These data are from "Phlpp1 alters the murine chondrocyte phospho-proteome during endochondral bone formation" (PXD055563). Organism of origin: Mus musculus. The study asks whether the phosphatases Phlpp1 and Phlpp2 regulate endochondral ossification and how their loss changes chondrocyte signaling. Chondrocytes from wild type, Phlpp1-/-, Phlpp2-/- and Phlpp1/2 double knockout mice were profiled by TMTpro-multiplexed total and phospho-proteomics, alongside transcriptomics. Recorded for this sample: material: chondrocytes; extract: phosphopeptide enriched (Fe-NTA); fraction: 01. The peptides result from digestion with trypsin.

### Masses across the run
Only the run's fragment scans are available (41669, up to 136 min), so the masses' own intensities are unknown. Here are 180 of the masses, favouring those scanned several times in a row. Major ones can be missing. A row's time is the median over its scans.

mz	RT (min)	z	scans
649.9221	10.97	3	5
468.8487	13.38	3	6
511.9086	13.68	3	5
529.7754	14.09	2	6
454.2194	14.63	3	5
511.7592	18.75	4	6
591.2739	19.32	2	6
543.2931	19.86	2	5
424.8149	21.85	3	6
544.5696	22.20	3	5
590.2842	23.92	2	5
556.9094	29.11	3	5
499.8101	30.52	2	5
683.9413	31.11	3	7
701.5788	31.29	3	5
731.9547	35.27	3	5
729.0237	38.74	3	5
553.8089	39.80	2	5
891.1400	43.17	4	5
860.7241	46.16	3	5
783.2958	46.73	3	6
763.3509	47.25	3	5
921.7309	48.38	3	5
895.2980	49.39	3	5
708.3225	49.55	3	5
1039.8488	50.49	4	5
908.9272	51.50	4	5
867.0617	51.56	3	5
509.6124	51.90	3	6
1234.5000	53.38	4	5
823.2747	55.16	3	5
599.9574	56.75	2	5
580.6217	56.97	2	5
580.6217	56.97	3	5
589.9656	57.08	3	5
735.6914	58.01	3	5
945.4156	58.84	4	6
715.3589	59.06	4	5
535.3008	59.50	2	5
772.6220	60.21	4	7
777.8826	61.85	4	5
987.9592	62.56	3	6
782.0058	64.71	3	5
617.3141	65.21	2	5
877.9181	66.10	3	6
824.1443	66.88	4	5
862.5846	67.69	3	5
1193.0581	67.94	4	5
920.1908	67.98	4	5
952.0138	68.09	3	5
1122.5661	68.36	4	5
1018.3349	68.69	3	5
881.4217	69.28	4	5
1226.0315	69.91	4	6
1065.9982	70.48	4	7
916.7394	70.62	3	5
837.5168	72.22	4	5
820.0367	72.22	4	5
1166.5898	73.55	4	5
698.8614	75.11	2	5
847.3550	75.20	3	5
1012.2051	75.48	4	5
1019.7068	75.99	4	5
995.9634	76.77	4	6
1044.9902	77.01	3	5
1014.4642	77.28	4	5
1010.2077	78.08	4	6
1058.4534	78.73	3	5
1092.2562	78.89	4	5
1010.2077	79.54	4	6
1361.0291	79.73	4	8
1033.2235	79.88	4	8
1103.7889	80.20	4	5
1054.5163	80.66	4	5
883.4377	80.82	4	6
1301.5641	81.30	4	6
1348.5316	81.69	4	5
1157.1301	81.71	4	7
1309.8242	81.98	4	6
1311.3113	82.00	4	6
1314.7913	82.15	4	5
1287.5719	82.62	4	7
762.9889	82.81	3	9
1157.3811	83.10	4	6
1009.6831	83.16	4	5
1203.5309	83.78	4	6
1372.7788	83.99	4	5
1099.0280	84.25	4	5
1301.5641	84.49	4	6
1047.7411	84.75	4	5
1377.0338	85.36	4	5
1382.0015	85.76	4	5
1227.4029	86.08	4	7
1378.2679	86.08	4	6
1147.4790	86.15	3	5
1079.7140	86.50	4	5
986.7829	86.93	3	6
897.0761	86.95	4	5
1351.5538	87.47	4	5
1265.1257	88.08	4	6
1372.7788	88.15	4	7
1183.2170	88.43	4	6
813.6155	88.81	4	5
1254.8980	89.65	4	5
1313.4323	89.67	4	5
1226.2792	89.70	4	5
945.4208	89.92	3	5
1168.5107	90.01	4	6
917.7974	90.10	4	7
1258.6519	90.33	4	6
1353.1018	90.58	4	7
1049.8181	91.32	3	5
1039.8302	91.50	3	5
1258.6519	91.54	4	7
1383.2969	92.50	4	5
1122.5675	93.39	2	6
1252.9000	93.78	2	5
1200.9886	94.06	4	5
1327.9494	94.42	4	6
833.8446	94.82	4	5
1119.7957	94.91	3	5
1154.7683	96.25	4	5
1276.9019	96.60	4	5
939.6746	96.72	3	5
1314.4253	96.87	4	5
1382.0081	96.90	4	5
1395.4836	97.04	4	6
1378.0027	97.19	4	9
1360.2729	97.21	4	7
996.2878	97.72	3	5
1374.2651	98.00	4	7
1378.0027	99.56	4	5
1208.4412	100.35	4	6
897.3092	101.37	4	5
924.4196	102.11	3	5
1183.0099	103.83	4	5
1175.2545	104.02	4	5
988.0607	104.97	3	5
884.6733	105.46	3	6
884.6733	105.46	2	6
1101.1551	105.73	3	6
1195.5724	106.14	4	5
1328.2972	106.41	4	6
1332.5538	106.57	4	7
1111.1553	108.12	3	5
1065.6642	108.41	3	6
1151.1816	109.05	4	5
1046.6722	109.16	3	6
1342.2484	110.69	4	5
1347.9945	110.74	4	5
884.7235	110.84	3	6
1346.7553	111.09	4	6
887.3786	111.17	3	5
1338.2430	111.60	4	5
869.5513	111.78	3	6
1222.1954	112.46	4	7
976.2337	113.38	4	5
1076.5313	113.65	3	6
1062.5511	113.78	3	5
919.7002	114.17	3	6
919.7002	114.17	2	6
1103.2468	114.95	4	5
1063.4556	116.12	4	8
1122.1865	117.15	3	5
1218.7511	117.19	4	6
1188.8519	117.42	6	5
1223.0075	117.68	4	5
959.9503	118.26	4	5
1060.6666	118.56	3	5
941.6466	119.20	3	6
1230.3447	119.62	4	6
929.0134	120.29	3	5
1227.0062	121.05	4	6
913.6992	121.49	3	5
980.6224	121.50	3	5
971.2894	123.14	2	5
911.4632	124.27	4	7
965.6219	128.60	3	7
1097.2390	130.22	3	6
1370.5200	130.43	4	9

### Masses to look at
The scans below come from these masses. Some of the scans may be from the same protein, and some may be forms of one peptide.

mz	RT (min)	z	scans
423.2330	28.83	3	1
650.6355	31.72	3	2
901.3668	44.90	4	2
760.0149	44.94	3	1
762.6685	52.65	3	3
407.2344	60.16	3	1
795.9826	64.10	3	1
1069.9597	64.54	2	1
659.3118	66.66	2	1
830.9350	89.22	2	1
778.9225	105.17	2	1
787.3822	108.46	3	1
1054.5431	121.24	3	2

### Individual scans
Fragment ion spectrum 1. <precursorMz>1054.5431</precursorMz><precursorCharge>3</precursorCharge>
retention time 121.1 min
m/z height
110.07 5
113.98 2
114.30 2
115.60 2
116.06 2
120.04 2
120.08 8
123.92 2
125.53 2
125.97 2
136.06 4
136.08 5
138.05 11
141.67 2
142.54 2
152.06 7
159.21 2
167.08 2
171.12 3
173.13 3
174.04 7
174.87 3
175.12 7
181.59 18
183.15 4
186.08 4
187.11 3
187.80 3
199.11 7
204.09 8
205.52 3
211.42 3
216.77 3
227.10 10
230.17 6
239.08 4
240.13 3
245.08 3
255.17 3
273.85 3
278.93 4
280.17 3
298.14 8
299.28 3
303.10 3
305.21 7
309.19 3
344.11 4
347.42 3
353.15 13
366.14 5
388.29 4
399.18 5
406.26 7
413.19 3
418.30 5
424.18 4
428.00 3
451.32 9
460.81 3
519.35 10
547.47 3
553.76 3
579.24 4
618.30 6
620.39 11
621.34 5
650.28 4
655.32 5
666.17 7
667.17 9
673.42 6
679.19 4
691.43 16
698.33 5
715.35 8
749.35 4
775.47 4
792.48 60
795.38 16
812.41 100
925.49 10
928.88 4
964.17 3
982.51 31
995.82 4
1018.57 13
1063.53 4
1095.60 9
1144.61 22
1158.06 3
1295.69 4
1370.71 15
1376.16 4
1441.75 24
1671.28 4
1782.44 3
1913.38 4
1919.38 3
Ion assignments:
- y1, 175.12
- int TP, 199.11
- int PE, 227.10
- int PEA, 298.14
- cleaved tag, 305.21
- b1, 406.26
- int PPMS, 413.19
- b2, 519.35
- y5, 618.30
- b3, 620.39
- b4-H2O, 673.42
- b4, 691.43
- y6-NH3, 698.33
- y6, 715.35
- b5, 792.48
- y7-NH3, 795.38
- y7, 812.41
- y8, 925.49
- y9, 982.51
- b7, 1018.57
- y20-H2O^2, 1063.53
- y10, 1095.60
- b9-H3PO4, 1144.61
- b11-H3PO4, 1370.71
- b12-H3PO4, 1441.75
Best match: (tmtpro)-TITATPEGS(ph)PEAVDLSLIGLPPPMSQR
Confidence: confident
Source protein: Centrosomal protein of 131 kDa (Cep131, Q62036)

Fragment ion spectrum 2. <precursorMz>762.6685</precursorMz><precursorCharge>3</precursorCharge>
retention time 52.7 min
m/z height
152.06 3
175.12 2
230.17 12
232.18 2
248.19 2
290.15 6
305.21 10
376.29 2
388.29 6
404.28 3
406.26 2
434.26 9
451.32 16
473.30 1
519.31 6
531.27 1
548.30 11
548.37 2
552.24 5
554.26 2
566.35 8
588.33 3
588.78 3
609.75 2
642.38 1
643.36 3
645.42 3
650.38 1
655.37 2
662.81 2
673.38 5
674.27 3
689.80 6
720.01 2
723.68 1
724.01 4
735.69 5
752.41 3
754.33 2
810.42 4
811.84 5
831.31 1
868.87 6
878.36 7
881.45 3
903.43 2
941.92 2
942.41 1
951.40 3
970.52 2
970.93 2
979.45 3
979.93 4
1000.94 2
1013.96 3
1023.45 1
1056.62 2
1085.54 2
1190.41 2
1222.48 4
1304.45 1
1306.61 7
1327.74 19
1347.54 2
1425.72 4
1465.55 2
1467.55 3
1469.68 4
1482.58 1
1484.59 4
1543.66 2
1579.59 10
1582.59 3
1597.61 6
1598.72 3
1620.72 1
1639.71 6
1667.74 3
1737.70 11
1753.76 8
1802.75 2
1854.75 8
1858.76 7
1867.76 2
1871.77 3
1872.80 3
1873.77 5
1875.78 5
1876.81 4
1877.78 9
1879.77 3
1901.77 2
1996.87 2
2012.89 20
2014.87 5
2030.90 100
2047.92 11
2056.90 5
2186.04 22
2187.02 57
Ion assignments: none made
Best match: not identified

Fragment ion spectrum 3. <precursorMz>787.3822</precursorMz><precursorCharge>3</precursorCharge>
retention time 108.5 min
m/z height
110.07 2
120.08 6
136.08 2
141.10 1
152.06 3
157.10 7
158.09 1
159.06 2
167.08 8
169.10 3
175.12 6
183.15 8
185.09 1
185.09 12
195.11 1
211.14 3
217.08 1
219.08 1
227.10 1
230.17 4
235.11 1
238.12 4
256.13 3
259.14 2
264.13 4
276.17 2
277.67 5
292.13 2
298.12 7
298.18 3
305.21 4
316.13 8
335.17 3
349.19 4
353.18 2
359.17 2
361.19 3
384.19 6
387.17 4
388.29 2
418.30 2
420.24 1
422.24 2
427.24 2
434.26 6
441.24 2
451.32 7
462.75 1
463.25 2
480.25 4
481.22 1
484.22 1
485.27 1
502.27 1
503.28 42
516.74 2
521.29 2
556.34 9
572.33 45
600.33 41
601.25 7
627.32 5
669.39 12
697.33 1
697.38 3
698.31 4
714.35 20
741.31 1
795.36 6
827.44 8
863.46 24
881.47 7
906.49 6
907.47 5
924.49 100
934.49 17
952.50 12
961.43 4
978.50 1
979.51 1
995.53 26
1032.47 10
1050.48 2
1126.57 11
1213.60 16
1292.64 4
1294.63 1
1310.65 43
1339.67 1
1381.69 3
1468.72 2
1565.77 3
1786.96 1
Ion assignments:
- imm. F, 120.08
- int AP-CO, 141.10
- int PS-CO, 157.10
- y1-NH3, 158.09
- int PS-H2O, 167.08
- int AP, 169.10
- y1, 175.12
- int PI-CO, 183.15
- int PS, 185.09
- int PP, 195.11
- int PI, 211.14
- int SM, 219.08
- int SF, 235.11
- int PSA-H2O, 238.12
- int PSA, 256.13
- y2-NH3, 259.14
- y2, 276.17
- int SFG, 292.13
- int PSM-H2O, 298.12
- int PIS, 298.18
- cleaved tag, 305.21
- int PSM, 316.13
- int PPSA, 353.18
- int APSM, 387.17
- b1, 434.26
- y8^2, 462.75
- y4, 480.25
- int PSMAP, 484.22
- b2-H3PO4, 503.28
- b3-H3PO4, 600.33
- b2, 601.25
- y5, 627.32
- y6-NH3, 697.33
- b4-H3PO4, 697.38
- b3, 698.31
- y6, 714.35
- b4, 795.36
- y7, 827.44
- b6-H3PO4, 881.47
- y8-NH3, 907.47
- y8, 924.49
- b7-H3PO4, 952.50
- b6-H2O, 961.43
- y9-NH3, 978.50
- y9-NH3 isotope, 979.51
- y9, 995.53
- b7-H2O, 1032.47
- b7, 1050.48
- y10, 1126.57
- y11, 1213.60
- y12-H2O, 1292.64
- y12, 1310.65
- y13, 1381.69
- y14, 1468.72
- y15, 1565.77
Best match: (tmtpro)-ES(ph)PPPSAPSMAPISFGFTR
Confidence: confident
Source protein: G-patch domain and KOW motifs-containing protein (Gpkow, Q56A08)

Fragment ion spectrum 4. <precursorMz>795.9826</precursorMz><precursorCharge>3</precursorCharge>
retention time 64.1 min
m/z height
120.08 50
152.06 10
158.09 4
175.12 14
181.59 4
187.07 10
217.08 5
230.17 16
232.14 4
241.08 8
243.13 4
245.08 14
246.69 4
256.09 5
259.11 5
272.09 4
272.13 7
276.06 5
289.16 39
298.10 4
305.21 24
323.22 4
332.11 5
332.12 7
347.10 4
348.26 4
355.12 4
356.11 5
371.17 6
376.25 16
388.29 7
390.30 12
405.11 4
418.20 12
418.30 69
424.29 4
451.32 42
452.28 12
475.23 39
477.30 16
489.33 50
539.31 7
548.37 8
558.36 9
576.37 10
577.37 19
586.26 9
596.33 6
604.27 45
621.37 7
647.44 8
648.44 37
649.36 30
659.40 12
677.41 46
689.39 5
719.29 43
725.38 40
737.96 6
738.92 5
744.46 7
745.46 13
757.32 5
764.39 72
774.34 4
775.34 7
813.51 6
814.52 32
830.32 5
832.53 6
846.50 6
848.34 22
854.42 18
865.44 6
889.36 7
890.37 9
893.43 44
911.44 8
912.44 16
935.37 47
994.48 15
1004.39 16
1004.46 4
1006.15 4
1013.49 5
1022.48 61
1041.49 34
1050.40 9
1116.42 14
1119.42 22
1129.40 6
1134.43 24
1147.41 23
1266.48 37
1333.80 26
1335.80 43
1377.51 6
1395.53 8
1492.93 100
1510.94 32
Ion assignments:
- imm. F, 120.08
- y1-NH3, 158.09
- y1, 175.12
- int EG, 187.07
- int SE, 217.08
- y2, 232.14
- int DE, 245.08
- y3-NH3, 272.13
- int C(cam)D, 276.06
- y3, 289.16
- cleaved tag, 305.21
- int DSE, 332.11
- int AC(cam)D, 347.10
- a1, 390.30
- int C(cam)DE, 405.11
- y4, 418.20
- b1, 418.30
- y5, 475.23
- b2, 489.33
- y6-H2O, 586.26
- y6, 604.27
- a3, 621.37
- b3, 649.36
- y7, 719.29
- b4, 764.39
- y8-H2O, 830.32
- y8, 848.34
- a5, 865.44
- b5, 893.43
- y9, 935.37
- a6, 994.48
- b6-H2O, 1004.46
- b6, 1022.48
- y10, 1050.40
- y11-H3PO4, 1119.42
- y12-H3PO4, 1266.48
- y13-H3PO4, 1395.53
Best match: (tmtpro)-IAC(cam)DEEFS(ph)DSEDEGEGGR
Confidence: confident
Source protein: Histone deacetylase 2 (Hdac2, P70288)

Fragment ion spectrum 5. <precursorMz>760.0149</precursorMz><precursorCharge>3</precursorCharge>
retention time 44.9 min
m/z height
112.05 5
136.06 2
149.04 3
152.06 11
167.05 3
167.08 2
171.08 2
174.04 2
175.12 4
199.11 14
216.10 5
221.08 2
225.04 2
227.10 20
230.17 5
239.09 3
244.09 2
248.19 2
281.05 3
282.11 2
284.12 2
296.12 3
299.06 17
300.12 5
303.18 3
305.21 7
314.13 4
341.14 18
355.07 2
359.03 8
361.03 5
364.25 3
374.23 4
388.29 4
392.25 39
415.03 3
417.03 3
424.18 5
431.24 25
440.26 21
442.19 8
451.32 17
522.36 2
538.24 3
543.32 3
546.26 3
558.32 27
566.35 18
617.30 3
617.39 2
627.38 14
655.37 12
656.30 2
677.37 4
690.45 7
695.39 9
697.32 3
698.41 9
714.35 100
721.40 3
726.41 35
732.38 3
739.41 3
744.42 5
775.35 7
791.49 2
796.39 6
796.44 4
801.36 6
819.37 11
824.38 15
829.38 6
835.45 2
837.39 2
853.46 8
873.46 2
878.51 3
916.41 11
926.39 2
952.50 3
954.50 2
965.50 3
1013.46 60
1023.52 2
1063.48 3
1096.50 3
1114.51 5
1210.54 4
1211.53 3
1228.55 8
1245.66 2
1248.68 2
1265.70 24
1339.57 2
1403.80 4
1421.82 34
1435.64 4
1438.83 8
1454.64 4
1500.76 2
Ion assignments:
- y1, 175.12
- int TP, 199.11
- int NT, 216.10
- int PE, 227.10
- int EN, 244.09
- int PSD-H2O, 282.11
- int DPA, 284.12
- int PSD, 300.12
- y3, 303.18
- cleaved tag, 305.21
- int PEN, 341.14
- a1, 364.25
- b1, 392.25
- y4, 431.24
- int PENT, 442.19
- y5, 546.26
- b3-H3PO4, 558.32
- y6, 617.30
- b4-H3PO4, 655.37
- b3, 656.30
- y7-NH3, 697.32
- y7, 714.35
- b5-H3PO4, 726.41
- a5, 796.39
- b5, 824.38
- y8, 829.38
- y9, 916.41
- b7-H3PO4, 952.50
- y10, 1013.46
- y11-H2O, 1096.50
- y11, 1114.51
- y12-H2O, 1210.54
- y12-NH3, 1211.53
- y12, 1228.55
- y13-H2O, 1339.57
- y14, 1454.64
Best match: (tmtpro)-SPS(ph)PAPENTPSDPADQGAR
Confidence: confident
Source protein: Zinc finger protein ZFPM1 (Zfpm1, O35615)

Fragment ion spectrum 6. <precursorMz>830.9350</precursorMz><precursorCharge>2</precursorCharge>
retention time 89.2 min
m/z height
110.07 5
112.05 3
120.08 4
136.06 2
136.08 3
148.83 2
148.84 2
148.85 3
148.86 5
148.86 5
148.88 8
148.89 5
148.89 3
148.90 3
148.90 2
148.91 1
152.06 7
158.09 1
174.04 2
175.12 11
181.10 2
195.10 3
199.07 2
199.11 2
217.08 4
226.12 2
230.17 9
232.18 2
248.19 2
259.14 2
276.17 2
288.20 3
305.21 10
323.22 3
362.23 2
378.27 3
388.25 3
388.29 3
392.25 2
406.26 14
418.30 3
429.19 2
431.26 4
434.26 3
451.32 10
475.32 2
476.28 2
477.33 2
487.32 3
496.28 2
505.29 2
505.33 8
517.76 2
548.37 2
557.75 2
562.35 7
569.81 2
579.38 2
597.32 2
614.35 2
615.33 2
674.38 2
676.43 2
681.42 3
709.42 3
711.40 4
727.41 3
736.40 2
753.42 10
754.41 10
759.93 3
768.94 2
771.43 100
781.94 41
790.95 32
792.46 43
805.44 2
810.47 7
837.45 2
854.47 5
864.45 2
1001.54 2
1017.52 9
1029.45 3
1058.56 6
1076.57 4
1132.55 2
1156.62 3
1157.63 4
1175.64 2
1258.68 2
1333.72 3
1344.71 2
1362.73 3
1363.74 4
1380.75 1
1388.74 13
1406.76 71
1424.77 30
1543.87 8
Ion assignments:
- imm. F, 120.08
- y1-NH3, 158.09
- y1, 175.12
- int PT-H2O, 181.10
- int PT, 199.11
- y2-NH3, 259.14
- y2, 276.17
- cleaved tag, 305.21
- a1, 378.27
- b1, 406.26
- y4, 476.28
- a2, 477.33
- b2-H2O, 487.32
- int PPTSL, 496.28
- b2, 505.33
- b3, 562.35
- int PPTSLT, 597.32
- y6, 674.38
- a4, 681.42
- b4, 709.42
- y7-H2O, 753.42
- y7-NH3, 754.41
- y7, 771.43
- p-H3PO4^2, 781.94
- b5-H3PO4, 792.46
- y8-H3PO4, 854.47
- y9-H3PO4, 1001.54
- y10-H3PO4, 1058.56
- y11-H3PO4, 1157.63
Best match: (tmtpro)-TVGFT(ph)PPTSLTR
Confidence: confident
Source protein: Coiled-coil domain-containing protein 6 (Ccdc6, D3YZP9)

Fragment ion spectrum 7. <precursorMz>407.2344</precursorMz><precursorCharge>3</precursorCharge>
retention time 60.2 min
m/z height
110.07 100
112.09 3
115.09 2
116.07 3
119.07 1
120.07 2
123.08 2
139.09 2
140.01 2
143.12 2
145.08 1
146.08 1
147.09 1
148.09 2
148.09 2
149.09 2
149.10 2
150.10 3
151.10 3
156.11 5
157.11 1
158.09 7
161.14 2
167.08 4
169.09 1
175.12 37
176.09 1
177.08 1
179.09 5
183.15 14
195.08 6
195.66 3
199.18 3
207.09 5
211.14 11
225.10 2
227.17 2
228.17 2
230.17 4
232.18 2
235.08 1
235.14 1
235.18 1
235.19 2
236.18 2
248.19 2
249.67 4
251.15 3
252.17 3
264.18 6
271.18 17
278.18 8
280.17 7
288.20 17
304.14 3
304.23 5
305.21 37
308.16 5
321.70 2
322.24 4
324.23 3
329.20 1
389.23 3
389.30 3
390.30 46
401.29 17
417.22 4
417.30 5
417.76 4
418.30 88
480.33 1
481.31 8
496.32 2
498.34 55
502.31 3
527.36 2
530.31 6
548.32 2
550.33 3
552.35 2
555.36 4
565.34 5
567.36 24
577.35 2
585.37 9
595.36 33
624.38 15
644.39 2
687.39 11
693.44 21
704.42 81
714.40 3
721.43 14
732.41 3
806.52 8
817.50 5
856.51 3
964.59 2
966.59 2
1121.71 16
Ion assignments:
- imm. H, 110.07
- imm. R-NH3, 112.09
- y1-H2O, 157.11
- y1-NH3, 158.09
- y1, 175.12
- int PI-CO, 183.15
- int II-CO, 199.18
- int PI, 211.14
- int II, 227.17
- y4^2, 249.67
- y2-NH3, 271.18
- b2^2, 278.18
- y2, 288.20
- cleaved tag, 305.21
- int PII, 324.23
- a1, 390.30
- y3, 401.29
- b5-H3PO4^2, 417.76
- b1, 418.30
- y4-H2O, 480.33
- y4-NH3, 481.31
- y4, 498.34
- a2, 527.36
- b2, 555.36
- y5-H3PO4, 567.36
- b3-H3PO4, 624.38
- y6-H3PO4, 704.42
- b4-H3PO4, 721.43
Best match: (tmtpro)-IHS(ph)PIIR
Confidence: confident
Source protein: Bromodomain-containing protein 4 (Brd4, Q9ESU6)

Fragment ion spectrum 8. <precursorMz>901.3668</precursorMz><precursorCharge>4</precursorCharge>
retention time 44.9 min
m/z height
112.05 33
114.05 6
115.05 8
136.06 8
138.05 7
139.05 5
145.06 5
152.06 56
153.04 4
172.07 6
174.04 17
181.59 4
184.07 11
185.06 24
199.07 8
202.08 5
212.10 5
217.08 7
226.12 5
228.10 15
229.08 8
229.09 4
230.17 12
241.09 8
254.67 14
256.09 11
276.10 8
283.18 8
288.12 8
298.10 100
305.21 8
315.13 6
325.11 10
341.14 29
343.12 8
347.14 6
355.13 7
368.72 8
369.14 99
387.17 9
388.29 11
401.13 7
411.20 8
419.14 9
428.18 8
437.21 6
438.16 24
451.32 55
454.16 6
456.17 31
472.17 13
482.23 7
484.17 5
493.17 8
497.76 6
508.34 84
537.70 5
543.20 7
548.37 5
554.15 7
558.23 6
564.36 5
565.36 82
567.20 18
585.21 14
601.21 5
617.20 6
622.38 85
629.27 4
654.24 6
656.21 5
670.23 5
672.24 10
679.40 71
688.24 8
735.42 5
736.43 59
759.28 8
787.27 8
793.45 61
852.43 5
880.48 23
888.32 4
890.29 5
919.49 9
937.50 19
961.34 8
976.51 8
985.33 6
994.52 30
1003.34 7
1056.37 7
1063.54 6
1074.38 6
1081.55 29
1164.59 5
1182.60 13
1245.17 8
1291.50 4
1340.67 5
Ion assignments:
- b1, 114.05
- int GG, 115.05
- int SG, 145.06
- int GGG, 172.07
- int SGG-H2O, 184.07
- int SE-H2O, 199.07
- int SGG, 202.08
- int GGP, 212.10
- int SE, 217.08
- int GPA, 226.12
- b2, 229.08
- int GGGG, 229.09
- y2^2, 254.67
- int M(ox)Q, 276.10
- y3^2, 283.18
- int ASE, 288.12
- b3-H3PO4, 298.10
- cleaved tag, 305.21
- int DAAG, 315.13
- int AM(ox)Q, 347.14
- y6^2, 368.72
- b4-H3PO4, 369.14
- int PAAM(ox), 387.17
- y1, 451.32
- b5-H3PO4, 456.17
- y10^2, 497.76
- y2, 508.34
- b5, 554.15
- y3, 565.36
- b6-H3PO4, 585.21
- y4, 622.38
- b7-H3PO4, 672.24
- y5, 679.40
- y6, 736.43
- b8-H3PO4, 787.27
- y7, 793.45
- y8, 880.48
- b9-H3PO4, 888.32
- y9-H2O, 919.49
- y9, 937.50
- y10-H2O, 976.51
- y10, 994.52
- b10-H3PO4, 1003.34
- y11-H2O, 1063.54
- b11-H3PO4, 1074.38
- y11, 1081.55
- y12-H2O, 1164.59
- y12, 1182.60
- y14, 1340.67
Best match: (ac)-ADS(ph)ASESDTDAAGGGPAAM(ox)QSSC(cam)SATSGGSGGGGGGK(tmtpro)
Confidence: fairly confident
Source protein: Coiled-coil domain-containing protein 6 (Ccdc6, D3YZP9)

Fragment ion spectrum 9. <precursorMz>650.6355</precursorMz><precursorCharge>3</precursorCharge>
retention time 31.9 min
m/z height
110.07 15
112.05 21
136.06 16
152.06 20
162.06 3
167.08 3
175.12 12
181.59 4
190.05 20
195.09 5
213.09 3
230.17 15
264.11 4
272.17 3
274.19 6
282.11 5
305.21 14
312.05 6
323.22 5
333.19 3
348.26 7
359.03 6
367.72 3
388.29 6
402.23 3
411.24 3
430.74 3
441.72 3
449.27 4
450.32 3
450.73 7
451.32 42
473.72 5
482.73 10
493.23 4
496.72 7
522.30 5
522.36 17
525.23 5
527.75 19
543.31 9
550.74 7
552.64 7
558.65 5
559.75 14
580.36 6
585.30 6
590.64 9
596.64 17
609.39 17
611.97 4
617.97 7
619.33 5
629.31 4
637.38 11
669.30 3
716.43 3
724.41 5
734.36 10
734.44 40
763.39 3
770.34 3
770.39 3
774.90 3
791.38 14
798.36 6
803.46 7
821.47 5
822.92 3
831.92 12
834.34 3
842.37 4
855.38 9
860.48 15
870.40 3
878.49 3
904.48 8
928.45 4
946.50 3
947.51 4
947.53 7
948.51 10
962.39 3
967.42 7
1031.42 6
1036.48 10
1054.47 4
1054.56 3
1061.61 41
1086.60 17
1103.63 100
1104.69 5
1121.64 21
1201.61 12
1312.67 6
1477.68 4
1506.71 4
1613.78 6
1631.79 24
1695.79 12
Ion assignments:
- imm. H, 110.07
- cleaved tag, 305.21
- y4^2, 367.72
- y5-H2O^2, 402.23
- y5^2, 411.24
- y6-H2O^2, 430.74
- b2, 449.27
- y1, 451.32
- b9-H3PO4^2, 559.75
- y2, 580.36
- y9-H2O^2, 585.30
- p-H3PO4^3, 617.97
- p-CH4SO^3, 629.31
- y3, 637.38
- y4-H2O, 716.43
- y4, 734.44
- y5-H2O, 803.46
- y5, 821.47
- y6-H2O, 860.48
- y6, 878.49
- y8-H2O, 1054.56
Best match: (tmtpro)-GSM(ox)S(ph)N(deam)GHGSPGEK(tmtpro)
Confidence: leaning
Source protein: NGFI-A-binding protein 2 (Nab2, Q61127), if the peptide is right

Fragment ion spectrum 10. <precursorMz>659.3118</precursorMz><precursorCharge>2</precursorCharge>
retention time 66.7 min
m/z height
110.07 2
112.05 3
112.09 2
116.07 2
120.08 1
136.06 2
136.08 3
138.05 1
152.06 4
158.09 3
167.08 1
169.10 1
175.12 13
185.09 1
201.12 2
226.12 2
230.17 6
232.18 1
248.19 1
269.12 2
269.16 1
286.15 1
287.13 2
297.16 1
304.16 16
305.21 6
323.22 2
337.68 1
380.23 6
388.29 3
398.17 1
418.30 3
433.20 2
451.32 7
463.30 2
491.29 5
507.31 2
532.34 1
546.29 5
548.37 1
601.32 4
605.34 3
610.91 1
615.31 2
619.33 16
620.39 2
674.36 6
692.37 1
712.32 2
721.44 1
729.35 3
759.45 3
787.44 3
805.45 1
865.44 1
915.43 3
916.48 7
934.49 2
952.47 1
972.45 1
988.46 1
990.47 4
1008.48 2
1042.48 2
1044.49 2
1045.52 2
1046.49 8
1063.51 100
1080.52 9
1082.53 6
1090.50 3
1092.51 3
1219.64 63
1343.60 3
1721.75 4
Ion assignments:
- imm. R-NH3, 112.09
- y1-NH3, 158.09
- y1, 175.12
- y2-H2O, 286.15
- y2-NH3, 287.13
- y2, 304.16
- cleaved tag, 305.21
- y3, 433.20
- a1, 463.30
- b1, 491.29
- y4, 546.29
- b2, 605.34
- y5-H3PO4, 615.31
- b3-H3PO4, 674.36
- y6-H3PO4, 729.35
- b4-H3PO4, 787.44
- b5-H3PO4, 916.48
- b6-H3PO4, 1045.52
Best match: (tmtpro)-WNS(ph)IEER
Confidence: confident
Source protein: E3 ubiquitin-protein ligase CHIP (Stub1, Q9WUD1)

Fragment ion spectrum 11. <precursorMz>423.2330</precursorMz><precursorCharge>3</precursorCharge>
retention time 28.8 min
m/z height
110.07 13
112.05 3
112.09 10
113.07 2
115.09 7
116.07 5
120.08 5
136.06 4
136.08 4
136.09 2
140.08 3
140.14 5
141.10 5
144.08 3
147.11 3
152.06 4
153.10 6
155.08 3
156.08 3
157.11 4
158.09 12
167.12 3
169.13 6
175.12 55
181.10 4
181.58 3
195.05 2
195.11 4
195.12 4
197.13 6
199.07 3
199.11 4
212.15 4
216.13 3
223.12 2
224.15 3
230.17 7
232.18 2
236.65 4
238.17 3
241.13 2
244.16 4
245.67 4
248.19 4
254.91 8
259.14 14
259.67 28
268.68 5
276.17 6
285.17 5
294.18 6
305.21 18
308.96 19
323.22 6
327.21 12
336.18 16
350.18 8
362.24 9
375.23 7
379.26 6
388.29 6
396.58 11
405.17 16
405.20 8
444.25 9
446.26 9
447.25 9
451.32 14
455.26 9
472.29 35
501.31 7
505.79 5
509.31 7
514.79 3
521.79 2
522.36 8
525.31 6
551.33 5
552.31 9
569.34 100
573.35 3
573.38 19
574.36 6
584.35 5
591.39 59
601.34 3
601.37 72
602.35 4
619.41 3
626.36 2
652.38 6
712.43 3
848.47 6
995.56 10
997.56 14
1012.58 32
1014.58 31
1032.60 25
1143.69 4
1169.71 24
Ion assignments:
- imm. R-NH3, 112.09
- y1-H2O, 157.11
- y1-NH3, 158.09
- y1, 175.12
- y4^2, 236.65
- y5-H2O^2, 276.17
- y5^2, 285.17
- cleaved tag, 305.21
- b3^2, 350.18
- y4-NH3, 455.26
- y4, 472.29
- y5-H2O, 551.33
- y5-NH3, 552.31
- y5, 569.34
- b3-H3PO4, 601.37
Best match: (tmtpro)-ARS(ph)PLSPR
Confidence: leaning
Source protein: MAGE family member B1 (Mageb1, Q60761), if the peptide is right

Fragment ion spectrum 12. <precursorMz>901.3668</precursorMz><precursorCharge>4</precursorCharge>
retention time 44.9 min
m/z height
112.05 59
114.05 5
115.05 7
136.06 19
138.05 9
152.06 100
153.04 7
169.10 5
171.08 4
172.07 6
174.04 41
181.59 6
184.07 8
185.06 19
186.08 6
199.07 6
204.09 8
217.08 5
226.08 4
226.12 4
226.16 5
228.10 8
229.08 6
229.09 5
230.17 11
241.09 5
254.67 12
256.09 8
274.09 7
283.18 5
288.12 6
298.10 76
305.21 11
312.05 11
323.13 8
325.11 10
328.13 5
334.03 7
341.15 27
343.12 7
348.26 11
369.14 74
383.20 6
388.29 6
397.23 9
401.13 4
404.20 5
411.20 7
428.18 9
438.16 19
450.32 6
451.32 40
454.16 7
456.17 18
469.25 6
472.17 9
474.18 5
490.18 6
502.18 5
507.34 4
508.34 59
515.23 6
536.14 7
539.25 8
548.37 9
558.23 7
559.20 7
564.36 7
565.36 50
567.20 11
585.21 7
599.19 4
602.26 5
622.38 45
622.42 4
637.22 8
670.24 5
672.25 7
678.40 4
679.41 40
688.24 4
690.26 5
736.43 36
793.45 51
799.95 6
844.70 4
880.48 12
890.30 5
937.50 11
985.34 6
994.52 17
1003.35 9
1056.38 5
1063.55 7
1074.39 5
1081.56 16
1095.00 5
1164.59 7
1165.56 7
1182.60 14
The same precursor as scan 8 and at about the same time. Shared peaks include scan 8's y5, y6, y7, y8, y9, y10, y11 and y12.
Ion assignments:
- b1, 114.05
- int GG, 115.05
- int PA, 169.10
- int GGG, 172.07
- int SE-H2O, 199.07
- int SE, 217.08
- int GPA, 226.12
- y1^2, 226.16
- b2, 229.08
- int GGGG, 229.09
- y2^2, 254.67
- y3^2, 283.18
- int ASE, 288.12
- b3-H3PO4, 298.10
- cleaved tag, 305.21
- b4-H3PO4, 369.14
- y7^2, 397.23
- y1, 451.32
- b5-H3PO4, 456.17
- y9^2, 469.25
- y2, 508.34
- int PAAM(ox)Q, 515.23
- b5-H2O, 536.14
- y3, 565.36
- b6-H3PO4, 585.21
- int PAAM(ox)QS, 602.26
- y4, 622.38
- b7-H3PO4, 672.25
- y5, 679.41
- y6, 736.43
- y7, 793.45
- y8, 880.48
- y9, 937.50
- y10, 994.52
- b10-H3PO4, 1003.35
- y11-H2O, 1063.55
- b11-H3PO4, 1074.39
- y11, 1081.56
- y22^2, 1095.00
- y12-H2O, 1164.59
- y12, 1182.60
Best match: (ac)-ADS(ph)ASESDTDAAGGGPAAM(ox)QSSC(cam)SATSGGSGGGGGGK(tmtpro)
Confidence: tentative
Runners-up: (ac)-ADSASESDT(ph)DAAGGGPAAM(ox)QSSC(cam)SATSGGSGGGGGGK(tmtpro) (doubtful); (ac)-ADSASES(ph)DTDAAGGGPAAM(ox)QSSC(cam)SATSGGSGGGGGGK(tmtpro) (doubtful)
Source protein: Coiled-coil domain-containing protein 6 (Ccdc6, D3YZP9)

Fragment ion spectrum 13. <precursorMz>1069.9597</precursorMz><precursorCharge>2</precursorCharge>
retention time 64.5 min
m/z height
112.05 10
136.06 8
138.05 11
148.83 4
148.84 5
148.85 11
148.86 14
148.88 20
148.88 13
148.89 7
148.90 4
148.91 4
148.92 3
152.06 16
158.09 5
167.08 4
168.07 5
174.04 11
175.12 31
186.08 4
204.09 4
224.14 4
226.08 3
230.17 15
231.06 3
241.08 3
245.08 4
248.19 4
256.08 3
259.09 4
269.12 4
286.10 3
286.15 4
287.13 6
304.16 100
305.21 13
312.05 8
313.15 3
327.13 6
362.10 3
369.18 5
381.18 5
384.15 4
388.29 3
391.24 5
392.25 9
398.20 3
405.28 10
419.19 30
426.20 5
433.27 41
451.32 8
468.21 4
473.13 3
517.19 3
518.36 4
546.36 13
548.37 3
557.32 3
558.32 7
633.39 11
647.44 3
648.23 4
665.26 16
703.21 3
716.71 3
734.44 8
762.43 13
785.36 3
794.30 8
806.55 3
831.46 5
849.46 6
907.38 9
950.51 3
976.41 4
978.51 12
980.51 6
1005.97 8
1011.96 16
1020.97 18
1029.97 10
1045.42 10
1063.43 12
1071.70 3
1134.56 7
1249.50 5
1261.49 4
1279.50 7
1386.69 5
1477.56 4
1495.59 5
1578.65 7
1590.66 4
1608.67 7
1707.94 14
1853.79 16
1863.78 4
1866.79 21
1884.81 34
Ion assignments:
- y1-NH3, 158.09
- y1, 175.12
- int DD, 231.06
- int DE, 245.08
- y2-H2O, 286.15
- y2-NH3, 287.13
- y2, 304.16
- cleaved tag, 305.21
- int MDD, 362.10
- a1, 405.28
- y3, 419.19
- b1, 433.27
- y4-NH3, 517.19
- a2, 518.36
- b2, 546.36
- b3, 633.39
- y5-NH3, 648.23
- y5, 665.26
- a4, 734.44
- b4, 762.43
- y6, 794.30
- b5-H2O, 831.46
- b5, 849.46
- y7, 907.38
- a6, 950.51
- y8-H3PO4, 976.41
- b6, 978.51
- p-H3PO4^2, 1020.97
- y9-H3PO4, 1063.43
- b8-H3PO4, 1134.56
- y11-H3PO4, 1279.50
- y13-H3PO4, 1495.59
- y14-H3PO4, 1608.67
Best match: (tmtpro)-QLSESESS(ph)LEMDDER
Confidence: fairly confident
Runners-up: (tmtpro)-QLSESES(ph)SLEMDDER (doubtful)
Source protein: Coiled-coil domain-containing protein 6 (Ccdc6, D3YZP9)

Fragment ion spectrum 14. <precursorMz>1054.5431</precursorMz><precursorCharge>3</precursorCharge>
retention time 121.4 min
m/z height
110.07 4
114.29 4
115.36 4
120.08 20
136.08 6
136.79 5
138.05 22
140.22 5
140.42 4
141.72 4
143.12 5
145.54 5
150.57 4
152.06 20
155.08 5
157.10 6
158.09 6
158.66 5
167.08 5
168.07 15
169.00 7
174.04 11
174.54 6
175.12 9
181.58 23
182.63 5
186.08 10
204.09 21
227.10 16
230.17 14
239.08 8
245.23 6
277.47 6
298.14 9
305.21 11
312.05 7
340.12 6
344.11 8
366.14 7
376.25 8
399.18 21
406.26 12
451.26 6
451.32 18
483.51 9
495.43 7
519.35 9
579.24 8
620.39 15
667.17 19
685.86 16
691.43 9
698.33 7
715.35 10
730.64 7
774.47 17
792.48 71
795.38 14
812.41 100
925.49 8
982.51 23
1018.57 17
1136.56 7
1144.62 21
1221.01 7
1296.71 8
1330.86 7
Same precursor as scan 1 and at about the same time. The peaks in common include scan 1's b4, b5, b7, y1, y6, y7, y8 and y9.
Ion assignments:
- y1-NH3, 158.09
- y1, 175.12
- int PE, 227.10
- int PEA, 298.14
- cleaved tag, 305.21
- b1, 406.26
- b2, 519.35
- b3, 620.39
- b4, 691.43
- y6-NH3, 698.33
- y6, 715.35
- b5-H2O, 774.47
- b5, 792.48
- y7-NH3, 795.38
- y7, 812.41
- y8, 925.49
- y9, 982.51
- b7, 1018.57
- b9-H3PO4, 1144.62
Best match: (tmtpro)-TITATPEGS(ph)PEAVDLSLIGLPPPMSQR
Confidence: fairly confident
Source protein: Centrosomal protein of 131 kDa (Cep131, Q62036)

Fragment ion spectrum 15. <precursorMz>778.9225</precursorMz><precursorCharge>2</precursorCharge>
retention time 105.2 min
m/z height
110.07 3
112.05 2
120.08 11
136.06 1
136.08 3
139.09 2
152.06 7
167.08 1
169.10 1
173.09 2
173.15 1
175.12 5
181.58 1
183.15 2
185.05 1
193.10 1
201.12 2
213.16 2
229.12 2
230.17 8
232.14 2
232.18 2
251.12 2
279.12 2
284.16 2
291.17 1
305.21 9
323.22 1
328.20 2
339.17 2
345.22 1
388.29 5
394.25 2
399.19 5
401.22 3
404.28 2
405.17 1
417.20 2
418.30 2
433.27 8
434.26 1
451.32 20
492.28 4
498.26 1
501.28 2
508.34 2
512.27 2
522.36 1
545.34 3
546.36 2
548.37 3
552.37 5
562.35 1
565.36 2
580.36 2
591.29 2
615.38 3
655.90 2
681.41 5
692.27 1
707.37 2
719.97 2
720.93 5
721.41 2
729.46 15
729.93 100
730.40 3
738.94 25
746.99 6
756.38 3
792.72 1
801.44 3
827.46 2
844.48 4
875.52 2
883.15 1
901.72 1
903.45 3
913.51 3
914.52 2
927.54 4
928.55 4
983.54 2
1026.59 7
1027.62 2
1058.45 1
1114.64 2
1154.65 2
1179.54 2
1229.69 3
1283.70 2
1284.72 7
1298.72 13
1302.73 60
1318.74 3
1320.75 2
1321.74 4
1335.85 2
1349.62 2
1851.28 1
Ion assignments:
- y1, 175.12
- y2, 232.14
- cleaved tag, 305.21
- y3-NH3, 328.20
- y3, 345.22
- b1, 433.27
- y5, 545.34
- b2, 546.36
- b3-H3PO4, 615.38
- y7, 729.46
- p-H3PO4^2, 729.93
- b4-H3PO4, 730.40
- b5-H3PO4, 801.44
- y8-NH3, 827.46
- y8, 844.48
- y9-H3PO4, 913.51
- b6-H3PO4, 914.52
- y10-H3PO4, 1026.59
- b8-H3PO4, 1114.64
Best match: (tmtpro)-QLS(ph)DAISIIGR
Confidence: confident
Source protein: Exportin-2 (Cse1l, Q9ERK4)

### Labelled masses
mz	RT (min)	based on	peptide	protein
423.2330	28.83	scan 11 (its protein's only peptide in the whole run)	(tmtpro)-ARS(ph)PLSPR (uncertain)	Mageb1, if the peptide is right (rests on one peptide)
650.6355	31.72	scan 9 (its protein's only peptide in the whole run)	(tmtpro)-GSM(ox)S(ph)N(deam)GHGSPGEK(tmtpro) (uncertain)	Nab2, if the peptide is right (rests on one peptide)
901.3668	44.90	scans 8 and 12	(ac)-ADS(ph)ASESDTDAAGGGPAAM(ox)QSSC(cam)SATSGGSGGGGGGK(tmtpro)	Ccdc6
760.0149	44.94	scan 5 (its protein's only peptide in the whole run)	(tmtpro)-SPS(ph)PAPENTPSDPADQGAR	Zfpm1 (rests on one peptide)
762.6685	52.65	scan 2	unlabelled	-
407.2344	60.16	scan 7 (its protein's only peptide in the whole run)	(tmtpro)-IHS(ph)PIIR	Brd4 (rests on one peptide)
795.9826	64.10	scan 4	(tmtpro)-IAC(cam)DEEFS(ph)DSEDEGEGGR	Hdac2
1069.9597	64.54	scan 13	(tmtpro)-QLSESESS(ph)LEMDDER (site uncertain)	Ccdc6
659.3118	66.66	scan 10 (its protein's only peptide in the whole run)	(tmtpro)-WNS(ph)IEER	Stub1 (rests on one peptide)
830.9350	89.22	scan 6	(tmtpro)-TVGFT(ph)PPTSLTR	Ccdc6
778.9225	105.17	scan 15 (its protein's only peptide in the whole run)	(tmtpro)-QLS(ph)DAISIIGR	Cse1l (rests on one peptide)
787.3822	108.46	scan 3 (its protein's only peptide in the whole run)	(tmtpro)-ES(ph)PPPSAPSMAPISFGFTR	Gpkow (rests on one peptide)
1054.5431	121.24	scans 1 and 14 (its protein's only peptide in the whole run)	(tmtpro)-TITATPEGS(ph)PEAVDLSLIGLPPPMSQR	Cep131 (rests on one peptide)

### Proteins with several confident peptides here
- Scans 6, 8, 12 and 13: 3 peptides of Coiled-coil domain-containing protein 6 (Ccdc6, D3YZP9). These scans cover residues 2-38, 314-328 and 369-380 of its 469 residues.